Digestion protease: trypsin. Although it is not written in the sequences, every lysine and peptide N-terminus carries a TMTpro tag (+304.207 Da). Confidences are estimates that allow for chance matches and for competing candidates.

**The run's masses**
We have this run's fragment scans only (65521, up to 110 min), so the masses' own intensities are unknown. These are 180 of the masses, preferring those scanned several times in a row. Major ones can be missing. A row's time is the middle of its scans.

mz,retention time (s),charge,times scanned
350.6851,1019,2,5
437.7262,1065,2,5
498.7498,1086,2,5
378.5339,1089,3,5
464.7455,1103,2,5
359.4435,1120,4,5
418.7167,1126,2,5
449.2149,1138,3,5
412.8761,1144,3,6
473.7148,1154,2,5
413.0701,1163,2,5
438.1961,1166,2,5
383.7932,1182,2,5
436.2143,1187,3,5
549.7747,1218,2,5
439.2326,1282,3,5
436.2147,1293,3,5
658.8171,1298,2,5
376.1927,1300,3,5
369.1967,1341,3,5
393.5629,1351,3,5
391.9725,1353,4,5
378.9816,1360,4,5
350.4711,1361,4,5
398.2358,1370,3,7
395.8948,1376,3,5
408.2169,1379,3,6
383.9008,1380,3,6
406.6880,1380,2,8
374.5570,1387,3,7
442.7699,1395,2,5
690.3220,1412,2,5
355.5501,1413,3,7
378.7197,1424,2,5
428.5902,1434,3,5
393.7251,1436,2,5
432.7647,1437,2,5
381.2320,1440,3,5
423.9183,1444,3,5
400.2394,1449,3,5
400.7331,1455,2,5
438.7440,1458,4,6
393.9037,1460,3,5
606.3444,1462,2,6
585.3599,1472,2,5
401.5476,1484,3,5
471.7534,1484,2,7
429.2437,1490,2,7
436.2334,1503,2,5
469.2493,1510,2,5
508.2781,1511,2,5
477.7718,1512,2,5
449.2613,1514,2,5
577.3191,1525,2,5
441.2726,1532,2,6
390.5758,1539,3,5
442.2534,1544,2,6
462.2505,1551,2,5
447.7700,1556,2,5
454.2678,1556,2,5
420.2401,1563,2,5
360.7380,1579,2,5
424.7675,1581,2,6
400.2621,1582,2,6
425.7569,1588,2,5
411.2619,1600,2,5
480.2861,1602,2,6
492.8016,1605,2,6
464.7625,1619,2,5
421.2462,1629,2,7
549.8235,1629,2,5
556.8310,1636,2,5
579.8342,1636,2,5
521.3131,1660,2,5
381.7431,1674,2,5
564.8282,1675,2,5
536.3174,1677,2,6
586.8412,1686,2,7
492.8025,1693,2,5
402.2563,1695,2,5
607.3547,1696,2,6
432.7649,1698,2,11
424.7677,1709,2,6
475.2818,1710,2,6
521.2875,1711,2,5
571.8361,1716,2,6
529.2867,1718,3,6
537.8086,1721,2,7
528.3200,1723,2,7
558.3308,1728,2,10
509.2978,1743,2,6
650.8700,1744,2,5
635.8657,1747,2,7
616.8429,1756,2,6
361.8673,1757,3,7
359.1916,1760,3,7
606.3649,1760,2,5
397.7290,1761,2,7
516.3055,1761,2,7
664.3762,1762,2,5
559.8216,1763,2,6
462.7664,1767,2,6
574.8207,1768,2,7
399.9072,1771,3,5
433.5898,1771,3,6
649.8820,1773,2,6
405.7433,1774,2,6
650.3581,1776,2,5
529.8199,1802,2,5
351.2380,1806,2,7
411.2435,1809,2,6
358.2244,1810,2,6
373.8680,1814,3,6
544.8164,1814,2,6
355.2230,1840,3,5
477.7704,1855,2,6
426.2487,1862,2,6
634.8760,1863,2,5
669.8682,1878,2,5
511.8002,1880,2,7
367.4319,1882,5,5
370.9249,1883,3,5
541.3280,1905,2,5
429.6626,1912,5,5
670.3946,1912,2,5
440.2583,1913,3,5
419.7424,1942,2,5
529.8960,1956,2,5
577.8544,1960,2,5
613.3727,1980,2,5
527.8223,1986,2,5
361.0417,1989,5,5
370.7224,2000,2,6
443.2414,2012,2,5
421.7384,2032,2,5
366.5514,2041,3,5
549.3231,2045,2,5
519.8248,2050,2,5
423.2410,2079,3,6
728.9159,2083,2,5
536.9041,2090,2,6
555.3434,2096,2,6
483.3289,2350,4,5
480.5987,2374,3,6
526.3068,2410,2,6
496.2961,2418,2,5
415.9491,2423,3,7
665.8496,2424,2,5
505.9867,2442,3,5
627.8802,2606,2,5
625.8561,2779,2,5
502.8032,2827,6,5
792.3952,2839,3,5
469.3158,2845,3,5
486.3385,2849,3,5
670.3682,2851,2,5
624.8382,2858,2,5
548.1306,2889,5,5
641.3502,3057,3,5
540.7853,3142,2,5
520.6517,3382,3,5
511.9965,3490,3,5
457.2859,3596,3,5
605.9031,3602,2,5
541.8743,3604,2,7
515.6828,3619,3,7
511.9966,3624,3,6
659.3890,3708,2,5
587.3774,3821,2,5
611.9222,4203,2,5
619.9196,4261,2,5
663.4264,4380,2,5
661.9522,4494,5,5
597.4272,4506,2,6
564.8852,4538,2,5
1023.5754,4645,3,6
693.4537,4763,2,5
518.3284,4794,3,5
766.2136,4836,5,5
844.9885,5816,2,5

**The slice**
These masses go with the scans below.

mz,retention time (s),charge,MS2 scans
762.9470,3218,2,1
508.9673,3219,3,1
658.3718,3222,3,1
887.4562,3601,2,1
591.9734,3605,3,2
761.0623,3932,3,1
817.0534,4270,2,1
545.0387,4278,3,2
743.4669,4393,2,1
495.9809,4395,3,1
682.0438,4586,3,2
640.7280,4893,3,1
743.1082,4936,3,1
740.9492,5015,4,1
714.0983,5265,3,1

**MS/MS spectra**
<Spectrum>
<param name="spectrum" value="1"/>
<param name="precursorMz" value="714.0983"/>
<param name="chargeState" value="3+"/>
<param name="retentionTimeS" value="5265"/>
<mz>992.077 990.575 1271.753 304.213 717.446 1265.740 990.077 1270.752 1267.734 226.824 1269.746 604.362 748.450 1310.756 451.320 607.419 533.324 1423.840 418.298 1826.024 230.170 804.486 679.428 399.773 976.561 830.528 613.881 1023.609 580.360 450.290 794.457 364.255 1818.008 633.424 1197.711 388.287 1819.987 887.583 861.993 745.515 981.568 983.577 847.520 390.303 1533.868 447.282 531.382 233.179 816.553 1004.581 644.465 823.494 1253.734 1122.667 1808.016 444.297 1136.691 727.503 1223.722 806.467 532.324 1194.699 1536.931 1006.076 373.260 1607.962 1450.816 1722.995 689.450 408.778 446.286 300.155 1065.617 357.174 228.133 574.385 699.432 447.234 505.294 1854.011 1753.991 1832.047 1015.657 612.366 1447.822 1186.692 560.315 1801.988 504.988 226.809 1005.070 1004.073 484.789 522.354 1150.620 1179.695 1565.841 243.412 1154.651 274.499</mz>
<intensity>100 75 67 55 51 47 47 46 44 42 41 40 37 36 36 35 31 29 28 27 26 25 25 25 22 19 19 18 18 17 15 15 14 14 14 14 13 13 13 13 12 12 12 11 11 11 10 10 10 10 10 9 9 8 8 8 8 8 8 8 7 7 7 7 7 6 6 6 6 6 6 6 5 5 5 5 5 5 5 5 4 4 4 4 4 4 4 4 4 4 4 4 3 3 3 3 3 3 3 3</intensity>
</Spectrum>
Interpretation: IDAIISSLSITDKR - 0.99
Matched peaks:
* 607.419 = y2
* 304.213 = y2²⁺
* 823.494 = y4
* 1023.609 = y6
* 1136.691 = y7
* 1223.722 = y8
* 612.366 = y8²⁺
* 1310.756 = y9
* 1423.840 = y10
* 1536.931 = y11
* 1607.962 = y12
* 804.486 = y12²⁺
* 1722.995 = y13
* 861.993 = y13²⁺
* 418.298 = b1
* 533.324 = b2
* 604.362 = b3
* 717.446 = b4
* 830.528 = b5
* 1533.868 = b12
* 806.467 = y4-NH3
* 699.432 = b4-H2O
* 1186.692 = b9-H2O
* 390.303 = a1
* 689.450 = a4
* 300.155 = internal DAI

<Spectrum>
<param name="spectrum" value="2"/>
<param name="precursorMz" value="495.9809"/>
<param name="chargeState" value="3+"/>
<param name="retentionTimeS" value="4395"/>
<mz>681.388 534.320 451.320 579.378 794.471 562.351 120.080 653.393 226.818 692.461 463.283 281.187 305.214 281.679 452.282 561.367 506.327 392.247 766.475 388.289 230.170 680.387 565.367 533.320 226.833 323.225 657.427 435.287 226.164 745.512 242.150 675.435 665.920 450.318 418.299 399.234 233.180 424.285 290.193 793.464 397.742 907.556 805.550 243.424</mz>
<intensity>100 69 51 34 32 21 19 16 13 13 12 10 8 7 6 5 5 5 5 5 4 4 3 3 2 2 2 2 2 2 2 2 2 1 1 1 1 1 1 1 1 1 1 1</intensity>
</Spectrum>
Interpretation: SAAFLLQK - 0.99
Matched peaks:
* 451.320 = y1
* 226.164 = y1²⁺
* 579.378 = y2
* 290.193 = y2²⁺
* 692.461 = y3
* 805.550 = y4
* 392.247 = b1
* 463.283 = b2
* 534.320 = b3
* 681.388 = b4
* 794.471 = b5
* 907.556 = b6
* 561.367 = y2-H2O
* 562.351 = y2-NH3
* 281.679 = y2-NH3²⁺
* 675.435 = y3-NH3
* 435.287 = a2
* 506.327 = a3
* 653.393 = a4
* 766.475 = a5
* 242.150 = internal LQ
* 120.080 = Imm-F
* 305.214 = tag ion

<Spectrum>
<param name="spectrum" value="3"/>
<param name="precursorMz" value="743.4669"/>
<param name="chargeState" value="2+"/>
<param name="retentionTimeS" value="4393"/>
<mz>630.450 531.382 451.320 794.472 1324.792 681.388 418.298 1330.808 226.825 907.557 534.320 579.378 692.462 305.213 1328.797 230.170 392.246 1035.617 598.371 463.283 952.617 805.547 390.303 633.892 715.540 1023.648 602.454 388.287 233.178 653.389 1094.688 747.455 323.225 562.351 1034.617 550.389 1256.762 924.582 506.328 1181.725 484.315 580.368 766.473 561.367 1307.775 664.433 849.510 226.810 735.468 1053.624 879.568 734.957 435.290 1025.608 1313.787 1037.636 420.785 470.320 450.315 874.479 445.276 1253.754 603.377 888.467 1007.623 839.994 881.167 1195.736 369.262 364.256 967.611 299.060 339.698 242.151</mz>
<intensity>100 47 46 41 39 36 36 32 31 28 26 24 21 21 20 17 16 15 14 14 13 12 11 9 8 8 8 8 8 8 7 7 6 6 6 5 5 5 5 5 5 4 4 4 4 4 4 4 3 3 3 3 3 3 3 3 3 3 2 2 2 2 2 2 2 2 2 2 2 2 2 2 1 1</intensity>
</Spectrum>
Same neutral mass as scan 2, in a different charge state and at about the same time. Shared peaks include that scan's b3, b4, b5, b6, y1, y2, y3 and y4.
Interpretation: SAAFLLQK - 0.99
Matched peaks:
* 451.320 = y1
* 579.378 = y2
* 692.462 = y3
* 805.547 = y4
* 952.617 = y5
* 1023.648 = y6
* 1094.688 = y7
* 392.246 = b1
* 463.283 = b2
* 534.320 = b3
* 681.388 = b4
* 794.472 = b5
* 907.557 = b6
* 1035.617 = b7
* 561.367 = y2-H2O
* 562.351 = y2-NH3
* 445.276 = b2-H2O
* 435.290 = a2
* 506.328 = a3
* 653.389 = a4
* 766.473 = a5
* 1007.623 = a7
* 734.957 = parent-NH3²⁺
* 305.213 = tag ion

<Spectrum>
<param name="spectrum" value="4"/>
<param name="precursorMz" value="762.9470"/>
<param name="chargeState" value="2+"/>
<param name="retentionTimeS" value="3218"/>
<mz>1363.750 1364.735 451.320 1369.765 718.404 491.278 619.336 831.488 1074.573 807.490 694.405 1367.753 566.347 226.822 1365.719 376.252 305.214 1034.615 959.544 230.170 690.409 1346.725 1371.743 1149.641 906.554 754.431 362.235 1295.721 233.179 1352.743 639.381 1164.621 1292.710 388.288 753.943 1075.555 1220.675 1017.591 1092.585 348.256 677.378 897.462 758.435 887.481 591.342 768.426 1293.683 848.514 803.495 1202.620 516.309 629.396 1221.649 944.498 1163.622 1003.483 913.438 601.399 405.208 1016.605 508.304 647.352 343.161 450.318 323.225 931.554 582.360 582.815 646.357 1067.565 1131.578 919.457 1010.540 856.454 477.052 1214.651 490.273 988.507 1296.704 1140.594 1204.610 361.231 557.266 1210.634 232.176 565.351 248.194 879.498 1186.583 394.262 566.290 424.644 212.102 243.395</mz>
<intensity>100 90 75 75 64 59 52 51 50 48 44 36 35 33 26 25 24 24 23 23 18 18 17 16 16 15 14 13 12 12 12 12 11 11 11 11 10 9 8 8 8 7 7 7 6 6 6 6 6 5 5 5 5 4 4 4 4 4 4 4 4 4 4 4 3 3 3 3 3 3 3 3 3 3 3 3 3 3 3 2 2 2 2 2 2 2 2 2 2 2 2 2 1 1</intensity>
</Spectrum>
Interpretation: ADQVLQDK - 0.99
Matched peaks:
* 451.320 = y1
* 566.347 = y2
* 694.405 = y3
* 807.490 = y4
* 906.554 = y5
* 1034.615 = y6
* 1149.641 = y7
* 376.252 = b1
* 491.278 = b2
* 619.336 = b3
* 718.404 = b4
* 831.488 = b5
* 959.544 = b6
* 1074.573 = b7
* 677.378 = y3-NH3
* 1016.605 = y6-H2O
* 1017.591 = y6-NH3
* 348.256 = a1
* 591.342 = a3
* 690.409 = a4
* 803.495 = a5
* 931.554 = a6
* 753.943 = parent-H2O²⁺
* 754.431 = parent-NH3²⁺
* 343.161 = internal DQV
* 305.214 = tag ion
Likely also present: GPGLEEGMK (2+), giving b3 516.309, y2 582.360, b4 629.396, y3 639.381, b5 758.435, y4 768.426, b6 887.481, y5 897.462, b7 944.498, y7 1067.565, y8 1164.621

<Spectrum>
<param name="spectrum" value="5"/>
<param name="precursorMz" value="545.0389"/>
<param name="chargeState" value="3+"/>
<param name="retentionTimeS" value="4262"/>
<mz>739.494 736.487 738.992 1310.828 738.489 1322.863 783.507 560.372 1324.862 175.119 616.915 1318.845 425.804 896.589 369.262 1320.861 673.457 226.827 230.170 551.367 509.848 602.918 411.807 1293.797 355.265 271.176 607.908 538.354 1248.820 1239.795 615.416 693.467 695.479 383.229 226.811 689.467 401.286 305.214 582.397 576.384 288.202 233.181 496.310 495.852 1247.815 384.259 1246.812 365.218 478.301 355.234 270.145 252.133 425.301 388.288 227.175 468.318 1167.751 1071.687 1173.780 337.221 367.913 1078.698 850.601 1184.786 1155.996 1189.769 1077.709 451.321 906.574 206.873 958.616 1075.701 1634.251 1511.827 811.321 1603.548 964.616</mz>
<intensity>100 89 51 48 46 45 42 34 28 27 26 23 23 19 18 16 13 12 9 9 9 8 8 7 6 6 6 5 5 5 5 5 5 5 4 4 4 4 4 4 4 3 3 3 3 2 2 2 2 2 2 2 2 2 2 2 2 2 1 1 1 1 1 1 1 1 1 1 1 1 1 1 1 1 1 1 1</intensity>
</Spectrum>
Interpretation: KLPATIILR - 0.99
Matched peaks:
* 175.119 = y1
* 288.202 = y2
* 401.286 = y3
* 615.416 = y5
* 783.507 = y7
* 896.589 = y8
* 369.262 = b1²⁺
* 850.601 = b2
* 425.804 = b2²⁺
* 509.848 = b4²⁺
* 560.372 = b5²⁺
* 616.915 = b6²⁺
* 673.457 = b7²⁺
* 271.176 = y2-NH3
* 384.259 = y3-NH3
* 551.367 = b5-H2O²⁺
* 607.908 = b6-H2O²⁺
* 252.133 = internal PAT-H2O
* 270.145 = internal PAT
* 383.229 = internal LPAT
* 496.310 = internal PATII
* 305.214 = tag ion

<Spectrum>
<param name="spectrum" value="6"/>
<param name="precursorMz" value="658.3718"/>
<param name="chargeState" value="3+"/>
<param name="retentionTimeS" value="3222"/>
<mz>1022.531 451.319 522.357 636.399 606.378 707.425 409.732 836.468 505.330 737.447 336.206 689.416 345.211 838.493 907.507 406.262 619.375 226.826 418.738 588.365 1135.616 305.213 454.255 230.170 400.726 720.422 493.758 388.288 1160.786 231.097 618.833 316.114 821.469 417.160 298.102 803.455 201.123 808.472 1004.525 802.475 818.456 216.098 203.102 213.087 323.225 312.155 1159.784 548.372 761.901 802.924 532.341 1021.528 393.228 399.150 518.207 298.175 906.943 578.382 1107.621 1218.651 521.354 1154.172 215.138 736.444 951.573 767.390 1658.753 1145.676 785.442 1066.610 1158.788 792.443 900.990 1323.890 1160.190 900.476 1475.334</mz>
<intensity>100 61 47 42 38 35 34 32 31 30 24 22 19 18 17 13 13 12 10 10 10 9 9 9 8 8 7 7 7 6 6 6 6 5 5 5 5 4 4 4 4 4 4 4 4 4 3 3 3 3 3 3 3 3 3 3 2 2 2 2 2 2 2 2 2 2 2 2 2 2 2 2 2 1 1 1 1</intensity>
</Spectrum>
Interpretation: TVTTEADLTTNAK - 0.99
Matched peaks:
* 451.319 = y1
* 522.357 = y2
* 636.399 = y3
* 737.447 = y4
* 838.493 = y5
* 951.573 = y6
* 1066.610 = y7
* 406.262 = b1
* 505.330 = b2
* 606.378 = b3
* 707.425 = b4
* 836.468 = b5
* 907.507 = b6
* 1022.531 = b7
* 1135.616 = b8
* 619.375 = y3-NH3
* 720.422 = y4-NH3
* 821.469 = y5-NH3
* 588.365 = b3-H2O
* 689.416 = b4-H2O
* 818.456 = b5-H2O
* 1004.525 = b7-H2O
* 1218.651 = b9-H2O
* 578.382 = a3
* 808.472 = a5
* 1107.621 = a8
* 201.123 = internal VT
* 203.102 = internal TT
* 213.087 = internal TE-H2O
* 215.138 = internal LT
* 216.098 = internal TN
* 231.097 = internal TE
* 298.102 = internal EAD-H2O
* 316.114 = internal EAD
* 417.160 = internal TEAD
* 305.213 = tag ion

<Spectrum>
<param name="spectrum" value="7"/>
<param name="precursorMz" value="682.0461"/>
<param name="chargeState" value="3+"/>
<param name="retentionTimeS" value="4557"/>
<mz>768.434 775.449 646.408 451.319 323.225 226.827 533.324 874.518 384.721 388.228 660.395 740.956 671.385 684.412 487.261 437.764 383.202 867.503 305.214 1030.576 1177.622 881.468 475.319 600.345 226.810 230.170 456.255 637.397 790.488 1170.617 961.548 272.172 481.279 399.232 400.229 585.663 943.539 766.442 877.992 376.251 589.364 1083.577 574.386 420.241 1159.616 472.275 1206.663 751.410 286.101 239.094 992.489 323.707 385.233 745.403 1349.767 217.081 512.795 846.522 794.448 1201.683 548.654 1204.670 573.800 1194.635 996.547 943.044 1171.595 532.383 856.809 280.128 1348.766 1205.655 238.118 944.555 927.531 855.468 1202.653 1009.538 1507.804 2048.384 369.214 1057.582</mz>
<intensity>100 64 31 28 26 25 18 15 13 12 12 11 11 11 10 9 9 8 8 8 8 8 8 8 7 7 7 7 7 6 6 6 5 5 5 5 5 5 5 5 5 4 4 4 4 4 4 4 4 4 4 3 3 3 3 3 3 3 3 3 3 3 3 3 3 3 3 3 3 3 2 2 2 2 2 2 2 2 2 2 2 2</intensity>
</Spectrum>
Interpretation: DLIEVSSEVPAISPQR - 0.99
Matched peaks:
* 400.229 = y3
* 487.261 = y4
* 600.345 = y5
* 671.385 = y6
* 768.434 = y7
* 384.721 = y7²⁺
* 867.503 = y8
* 996.547 = y9
* 1083.577 = y10
* 1170.617 = y11
* 420.241 = b1
* 533.324 = b2
* 646.408 = b3
* 775.449 = b4
* 874.518 = b5
* 961.548 = b6
* 1177.622 = b8
* 383.202 = y3-NH3
* 751.410 = y7-NH3
* 943.539 = b6-H2O
* 1030.576 = b7-H2O
* 1159.616 = b8-H2O
* 846.522 = a5
* 217.081 = internal SE
* 369.214 = internal PAIS
* 305.214 = tag ion

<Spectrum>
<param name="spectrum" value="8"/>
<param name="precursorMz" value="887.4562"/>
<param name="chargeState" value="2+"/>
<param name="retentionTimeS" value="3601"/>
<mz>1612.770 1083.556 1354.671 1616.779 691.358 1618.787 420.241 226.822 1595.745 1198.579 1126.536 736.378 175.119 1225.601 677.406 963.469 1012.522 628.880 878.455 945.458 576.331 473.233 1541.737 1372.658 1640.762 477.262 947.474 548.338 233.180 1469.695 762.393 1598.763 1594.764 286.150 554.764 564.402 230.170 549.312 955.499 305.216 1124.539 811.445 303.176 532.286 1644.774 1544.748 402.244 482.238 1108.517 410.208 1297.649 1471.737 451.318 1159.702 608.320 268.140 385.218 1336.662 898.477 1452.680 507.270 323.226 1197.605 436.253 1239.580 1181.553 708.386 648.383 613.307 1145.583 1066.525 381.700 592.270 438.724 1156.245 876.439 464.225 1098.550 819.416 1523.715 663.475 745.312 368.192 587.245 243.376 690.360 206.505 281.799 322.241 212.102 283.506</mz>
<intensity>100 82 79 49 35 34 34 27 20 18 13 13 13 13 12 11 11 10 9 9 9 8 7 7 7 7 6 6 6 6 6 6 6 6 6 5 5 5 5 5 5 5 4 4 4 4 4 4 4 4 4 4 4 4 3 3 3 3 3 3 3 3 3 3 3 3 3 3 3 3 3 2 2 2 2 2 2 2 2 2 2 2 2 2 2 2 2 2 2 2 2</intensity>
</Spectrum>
Interpretation: DGVDAGGSYVFVQR - 0.99
Matched peaks:
* 175.119 = y1
* 303.176 = y2
* 402.244 = y3
* 549.312 = y4
* 648.383 = y5
* 811.445 = y6
* 898.477 = y7
* 955.499 = y8
* 1012.522 = y9
* 1083.556 = y10
* 1198.579 = y11
* 1297.649 = y12
* 1354.671 = y13
* 420.241 = b1
* 477.262 = b2
* 576.331 = b3
* 691.358 = b4
* 762.393 = b5
* 819.416 = b6
* 876.439 = b7
* 963.469 = b8
* 1126.536 = b9
* 1225.601 = b10
* 1372.658 = b11
* 1471.737 = b12
* 286.150 = y2-NH3
* 385.218 = y3-NH3
* 532.286 = y4-NH3
* 1066.525 = y10-NH3
* 1181.553 = y11-NH3
* 1336.662 = y13-H2O
* 945.458 = b8-H2O
* 1108.517 = b9-H2O
* 548.338 = a3
* 1197.605 = a10
* 878.455 = parent-H2O²⁺
* 410.208 = internal YVF
* 305.216 = tag ion

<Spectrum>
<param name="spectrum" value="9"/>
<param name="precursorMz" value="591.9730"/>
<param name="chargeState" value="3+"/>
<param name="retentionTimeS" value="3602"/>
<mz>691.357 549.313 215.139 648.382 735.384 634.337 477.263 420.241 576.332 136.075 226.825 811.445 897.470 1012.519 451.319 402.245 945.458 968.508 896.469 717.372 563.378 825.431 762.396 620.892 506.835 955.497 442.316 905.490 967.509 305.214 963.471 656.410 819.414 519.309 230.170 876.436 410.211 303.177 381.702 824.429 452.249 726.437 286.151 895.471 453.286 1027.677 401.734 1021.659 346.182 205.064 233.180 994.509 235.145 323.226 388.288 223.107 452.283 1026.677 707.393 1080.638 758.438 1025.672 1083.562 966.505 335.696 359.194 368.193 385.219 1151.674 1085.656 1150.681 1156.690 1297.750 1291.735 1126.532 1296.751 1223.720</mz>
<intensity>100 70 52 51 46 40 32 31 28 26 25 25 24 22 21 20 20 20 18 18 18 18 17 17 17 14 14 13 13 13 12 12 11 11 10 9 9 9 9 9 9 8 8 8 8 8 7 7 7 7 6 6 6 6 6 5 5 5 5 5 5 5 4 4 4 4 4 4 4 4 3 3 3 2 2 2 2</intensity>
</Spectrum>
Same neutral mass as scan 8, in a different charge state and at about the same time. Shared peaks include scan 8's y2, y3, y4, y5, y6, y8, y9 and y10.
Interpretation: DGVDAGGSYVFVQR - 0.99
Matched peaks:
* 303.177 = y2
* 402.245 = y3
* 549.313 = y4
* 648.382 = y5
* 811.445 = y6
* 955.497 = y8
* 1012.519 = y9
* 1083.562 = y10
* 420.241 = b1
* 477.263 = b2
* 576.332 = b3
* 691.357 = b4
* 762.396 = b5
* 819.414 = b6
* 876.436 = b7
* 963.471 = b8
* 1126.532 = b9
* 286.151 = y2-NH3
* 385.219 = y3-NH3
* 994.509 = y9-H2O
* 945.458 = b8-H2O
* 136.075 = Imm-Y
* 305.214 = tag ion

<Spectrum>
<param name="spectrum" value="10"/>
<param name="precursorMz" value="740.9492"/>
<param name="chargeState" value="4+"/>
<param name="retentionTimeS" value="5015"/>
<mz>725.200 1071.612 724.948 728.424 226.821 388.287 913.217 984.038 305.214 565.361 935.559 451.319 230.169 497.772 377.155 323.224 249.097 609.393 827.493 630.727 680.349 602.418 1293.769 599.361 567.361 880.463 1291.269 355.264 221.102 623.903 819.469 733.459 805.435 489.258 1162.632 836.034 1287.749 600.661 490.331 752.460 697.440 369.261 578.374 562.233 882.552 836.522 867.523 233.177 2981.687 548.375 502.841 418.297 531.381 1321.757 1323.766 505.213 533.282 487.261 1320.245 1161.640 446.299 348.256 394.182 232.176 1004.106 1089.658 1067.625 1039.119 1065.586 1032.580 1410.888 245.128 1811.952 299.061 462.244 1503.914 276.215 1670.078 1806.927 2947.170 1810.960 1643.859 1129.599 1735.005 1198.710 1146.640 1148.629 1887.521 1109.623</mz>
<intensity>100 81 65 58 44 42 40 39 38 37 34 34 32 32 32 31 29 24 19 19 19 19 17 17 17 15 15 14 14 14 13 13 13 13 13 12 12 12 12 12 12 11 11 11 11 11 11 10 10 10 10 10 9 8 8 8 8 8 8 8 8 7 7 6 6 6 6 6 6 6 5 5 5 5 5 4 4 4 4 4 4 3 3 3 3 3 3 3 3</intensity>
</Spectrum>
Interpretation: KM[Oxidation]ALELFKPFVYNK - 0.99
Matched peaks:
* 451.319 = y1
* 565.361 = y2
* 728.424 = y3
* 827.493 = y4
* 1071.612 = y6
* 1503.914 = y7
* 752.460 = y7²⁺
* 1039.119 = y12²⁺
* 369.261 = b1²⁺
* 599.361 = b5²⁺
* 630.727 = b8³⁺
* 1198.710 = b12²⁺
* 867.523 = b2-NH3
* 1293.769 = b6-NH3
* 724.948 = parent-CH4SO⁴⁺
* 305.214 = tag ion
* 725.200 = parent-CH4SO⁴⁺+i

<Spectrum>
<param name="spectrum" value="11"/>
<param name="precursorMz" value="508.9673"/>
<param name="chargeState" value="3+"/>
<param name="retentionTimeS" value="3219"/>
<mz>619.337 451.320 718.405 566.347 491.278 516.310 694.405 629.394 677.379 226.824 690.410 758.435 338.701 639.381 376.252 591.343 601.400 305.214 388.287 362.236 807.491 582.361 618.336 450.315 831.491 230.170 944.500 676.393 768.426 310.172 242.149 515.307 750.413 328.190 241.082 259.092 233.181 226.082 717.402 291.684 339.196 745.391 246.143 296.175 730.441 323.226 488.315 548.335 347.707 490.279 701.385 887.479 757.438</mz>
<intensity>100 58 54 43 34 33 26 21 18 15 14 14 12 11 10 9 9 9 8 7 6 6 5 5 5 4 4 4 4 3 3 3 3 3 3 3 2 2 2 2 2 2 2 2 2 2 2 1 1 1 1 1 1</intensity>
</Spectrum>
Same neutral mass as scan 4, in a different charge state and at about the same time. The peaks in common include that scan's b2, b3, b4, b5, y1, y2, y3 and y4.
Interpretation: ADQVLQDK - 0.99
Matched peaks:
* 451.320 = y1
* 566.347 = y2
* 694.405 = y3
* 347.707 = y3²⁺
* 807.491 = y4
* 376.252 = b1
* 491.278 = b2
* 619.337 = b3
* 718.405 = b4
* 831.491 = b5
* 548.335 = y2-H2O
* 676.393 = y3-H2O
* 677.379 = y3-NH3
* 338.701 = y3-H2O²⁺
* 339.196 = y3-NH3²⁺
* 701.385 = b4-NH3
* 591.343 = a3
* 690.410 = a4
* 242.149 = internal LQ
* 305.214 = tag ion
Likely also present: GPGLEEGMK (3+), giving b3 516.310, y2 582.361, b4 629.394, y3 639.381, b5 758.435, y4 768.426, b6 887.479, b7 944.500

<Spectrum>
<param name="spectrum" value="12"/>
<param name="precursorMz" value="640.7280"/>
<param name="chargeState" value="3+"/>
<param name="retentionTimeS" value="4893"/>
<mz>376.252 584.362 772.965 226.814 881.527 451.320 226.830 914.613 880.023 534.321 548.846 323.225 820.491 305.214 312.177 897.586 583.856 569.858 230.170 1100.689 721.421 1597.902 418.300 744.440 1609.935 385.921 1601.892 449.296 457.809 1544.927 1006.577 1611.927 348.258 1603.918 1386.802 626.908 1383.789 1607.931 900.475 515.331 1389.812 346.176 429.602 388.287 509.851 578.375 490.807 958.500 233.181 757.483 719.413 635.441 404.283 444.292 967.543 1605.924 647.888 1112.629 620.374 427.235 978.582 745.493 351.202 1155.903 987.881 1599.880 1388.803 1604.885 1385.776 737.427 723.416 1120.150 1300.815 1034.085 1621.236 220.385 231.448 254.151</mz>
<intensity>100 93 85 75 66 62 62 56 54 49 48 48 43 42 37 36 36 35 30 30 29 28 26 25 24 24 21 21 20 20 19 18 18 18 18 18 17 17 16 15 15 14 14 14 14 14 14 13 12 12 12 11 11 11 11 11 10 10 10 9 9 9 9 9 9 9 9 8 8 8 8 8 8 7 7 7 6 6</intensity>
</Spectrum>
Interpretation: APFTVWPPLRK - 0.99
Matched peaks:
* 451.320 = y1
* 914.613 = y5
* 457.809 = y5²⁺
* 1100.689 = y6
* 1300.815 = y8
* 1544.927 = y10
* 772.965 = y10²⁺
* 376.252 = b1
* 620.374 = b3
* 721.421 = b4
* 820.491 = b5
* 1006.577 = b6
* 897.586 = y5-NH3
* 449.296 = y5-NH3²⁺
* 348.258 = a1
* 346.176 = internal PFT
* 305.214 = tag ion

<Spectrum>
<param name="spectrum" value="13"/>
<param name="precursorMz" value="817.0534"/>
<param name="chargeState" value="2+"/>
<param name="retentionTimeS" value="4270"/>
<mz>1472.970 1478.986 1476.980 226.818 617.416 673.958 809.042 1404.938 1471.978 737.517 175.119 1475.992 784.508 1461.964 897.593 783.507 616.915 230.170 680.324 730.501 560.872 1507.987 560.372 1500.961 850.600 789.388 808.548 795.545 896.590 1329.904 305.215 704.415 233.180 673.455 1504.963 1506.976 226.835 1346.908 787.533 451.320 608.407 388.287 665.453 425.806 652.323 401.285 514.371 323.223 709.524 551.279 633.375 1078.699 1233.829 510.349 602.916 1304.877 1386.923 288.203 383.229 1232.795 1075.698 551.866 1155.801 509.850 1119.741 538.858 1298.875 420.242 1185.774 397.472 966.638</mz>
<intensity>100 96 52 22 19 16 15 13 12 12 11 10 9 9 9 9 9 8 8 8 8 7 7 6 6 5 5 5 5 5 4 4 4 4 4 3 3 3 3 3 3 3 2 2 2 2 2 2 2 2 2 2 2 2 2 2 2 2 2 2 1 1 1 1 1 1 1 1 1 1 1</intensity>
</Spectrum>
The same neutral mass as scan 5, in a different charge state and at about the same time. Shared peaks include scan 5's b5²⁺, b6²⁺, b7²⁺, y1, y2, y3, y7 and y8.
Interpretation: KLPATIILR - 0.90
Matched peaks:
* 175.119 = y1
* 288.203 = y2
* 401.285 = y3
* 514.371 = y4
* 783.507 = y7
* 896.590 = y8
* 737.517 = b1
* 850.600 = b2
* 509.850 = b4²⁺
* 1119.741 = b5
* 560.372 = b5²⁺
* 616.915 = b6²⁺
* 673.455 = b7²⁺
* 608.407 = b6-NH3²⁺
* 709.524 = a1
* 808.548 = parent-NH3²⁺
* 305.215 = tag ion
* 560.872 = b5²⁺+i

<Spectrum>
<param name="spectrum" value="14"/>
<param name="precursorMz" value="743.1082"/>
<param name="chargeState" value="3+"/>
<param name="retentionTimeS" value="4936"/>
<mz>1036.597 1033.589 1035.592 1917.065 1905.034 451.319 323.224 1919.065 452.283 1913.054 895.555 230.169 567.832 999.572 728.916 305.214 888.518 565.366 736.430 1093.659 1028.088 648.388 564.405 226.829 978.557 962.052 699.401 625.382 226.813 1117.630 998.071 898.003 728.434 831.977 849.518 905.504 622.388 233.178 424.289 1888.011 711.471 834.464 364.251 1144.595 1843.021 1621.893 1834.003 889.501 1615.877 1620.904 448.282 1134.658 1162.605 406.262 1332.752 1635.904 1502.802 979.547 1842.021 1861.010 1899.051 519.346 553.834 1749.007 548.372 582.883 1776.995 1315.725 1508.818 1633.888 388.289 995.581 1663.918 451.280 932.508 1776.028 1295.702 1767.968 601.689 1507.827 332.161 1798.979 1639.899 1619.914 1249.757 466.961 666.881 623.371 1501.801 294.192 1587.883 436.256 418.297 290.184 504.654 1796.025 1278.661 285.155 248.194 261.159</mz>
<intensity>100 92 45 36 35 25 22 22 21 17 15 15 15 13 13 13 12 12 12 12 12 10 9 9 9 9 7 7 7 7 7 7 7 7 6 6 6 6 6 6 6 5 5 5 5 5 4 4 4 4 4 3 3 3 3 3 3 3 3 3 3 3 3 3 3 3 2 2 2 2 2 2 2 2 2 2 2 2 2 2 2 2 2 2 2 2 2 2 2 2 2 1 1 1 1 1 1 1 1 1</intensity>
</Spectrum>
Interpretation: FLGNLERPTPSFLK - 0.99
Matched peaks:
* 451.319 = y1
* 564.405 = y2
* 711.471 = y3
* 895.555 = y5
* 448.282 = y5²⁺
* 1093.659 = y7
* 1249.757 = y8
* 625.382 = y8²⁺
* 831.977 = y12²⁺
* 1776.028 = y13
* 888.518 = y13²⁺
* 452.283 = b1
* 565.366 = b2
* 622.388 = b3
* 736.430 = b4
* 849.518 = b5
* 978.557 = b6
* 1134.658 = b7
* 567.832 = b7²⁺
* 1332.752 = b9
* 666.881 = b9²⁺
* 1663.918 = b12
* 1776.995 = b13
* 1117.630 = b7-NH3
* 1315.725 = b9-NH3
* 424.289 = a1
* 1749.007 = a13
* 285.155 = internal LGN
* 332.161 = internal PSF
* 305.214 = tag ion

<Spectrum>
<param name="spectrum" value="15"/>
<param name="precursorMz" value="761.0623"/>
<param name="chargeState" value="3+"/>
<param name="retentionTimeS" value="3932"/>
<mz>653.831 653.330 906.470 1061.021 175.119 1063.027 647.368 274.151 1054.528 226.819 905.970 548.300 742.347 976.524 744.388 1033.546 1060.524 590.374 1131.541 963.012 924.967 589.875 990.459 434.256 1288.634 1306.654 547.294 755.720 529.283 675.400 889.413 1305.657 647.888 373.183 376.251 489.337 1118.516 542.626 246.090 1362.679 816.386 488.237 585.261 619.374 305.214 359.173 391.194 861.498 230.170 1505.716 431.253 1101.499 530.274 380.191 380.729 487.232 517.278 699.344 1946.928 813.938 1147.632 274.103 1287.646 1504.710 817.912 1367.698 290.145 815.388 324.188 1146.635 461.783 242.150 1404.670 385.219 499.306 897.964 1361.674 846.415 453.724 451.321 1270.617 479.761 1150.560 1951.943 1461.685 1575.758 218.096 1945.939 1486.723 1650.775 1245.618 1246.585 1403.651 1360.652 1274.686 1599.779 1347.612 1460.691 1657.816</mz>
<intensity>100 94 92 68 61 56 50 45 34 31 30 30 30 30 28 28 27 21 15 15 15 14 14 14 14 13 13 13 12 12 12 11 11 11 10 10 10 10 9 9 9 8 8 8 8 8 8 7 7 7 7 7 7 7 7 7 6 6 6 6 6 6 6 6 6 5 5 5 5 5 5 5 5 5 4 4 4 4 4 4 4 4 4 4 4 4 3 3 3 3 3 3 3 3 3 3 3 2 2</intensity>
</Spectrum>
Interpretation: ENVLTDGIQTFPDRTDR - 0.99
Matched peaks:
* 175.119 = y1
* 290.145 = y2
* 391.194 = y3
* 547.294 = y4
* 274.151 = y4²⁺
* 380.191 = y6²⁺
* 453.724 = y7²⁺
* 1305.657 = y11
* 653.330 = y11²⁺
* 817.912 = y14²⁺
* 434.256 = b1
* 548.300 = b2
* 647.368 = b3
* 861.498 = b5
* 976.524 = b6
* 1033.546 = b7
* 1146.635 = b8
* 1274.686 = b9
* 373.183 = y3-H2O
* 529.283 = y4-H2O
* 742.347 = y6-NH3
* 889.413 = y7-NH3
* 990.459 = y8-NH3
* 1118.516 = y9-NH3
* 1287.646 = y11-H2O
* 1288.634 = y11-NH3
* 1403.651 = y12-NH3
* 1504.710 = y13-NH3
* 619.374 = a3
* 274.103 = internal TDG
* 585.261 = internal PDRTD
* 305.214 = tag ion
* 653.831 = y11²⁺+i
* 1147.632 = b8+i
* 1306.654 = y11+i
* 1505.716 = y13-NH3+i

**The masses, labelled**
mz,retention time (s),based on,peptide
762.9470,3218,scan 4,ADQVLQDK
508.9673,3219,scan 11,ADQVLQDK
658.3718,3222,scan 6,TVTTEADLTTNAK
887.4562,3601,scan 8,DGVDAGGSYVFVQR
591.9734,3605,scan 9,DGVDAGGSYVFVQR
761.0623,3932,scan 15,ENVLTDGIQTFPDRTDR
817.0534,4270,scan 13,KLPATIILR
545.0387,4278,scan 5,KLPATIILR
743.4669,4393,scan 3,SAAFLLQK
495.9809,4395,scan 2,SAAFLLQK
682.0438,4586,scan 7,DLIEVSSEVPAISPQR
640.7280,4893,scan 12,APFTVWPPLRK
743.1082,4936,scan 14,FLGNLERPTPSFLK
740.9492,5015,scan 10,KM[Oxidation]ALELFKPFVYNK
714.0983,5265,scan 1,IDAIISSLSITDKR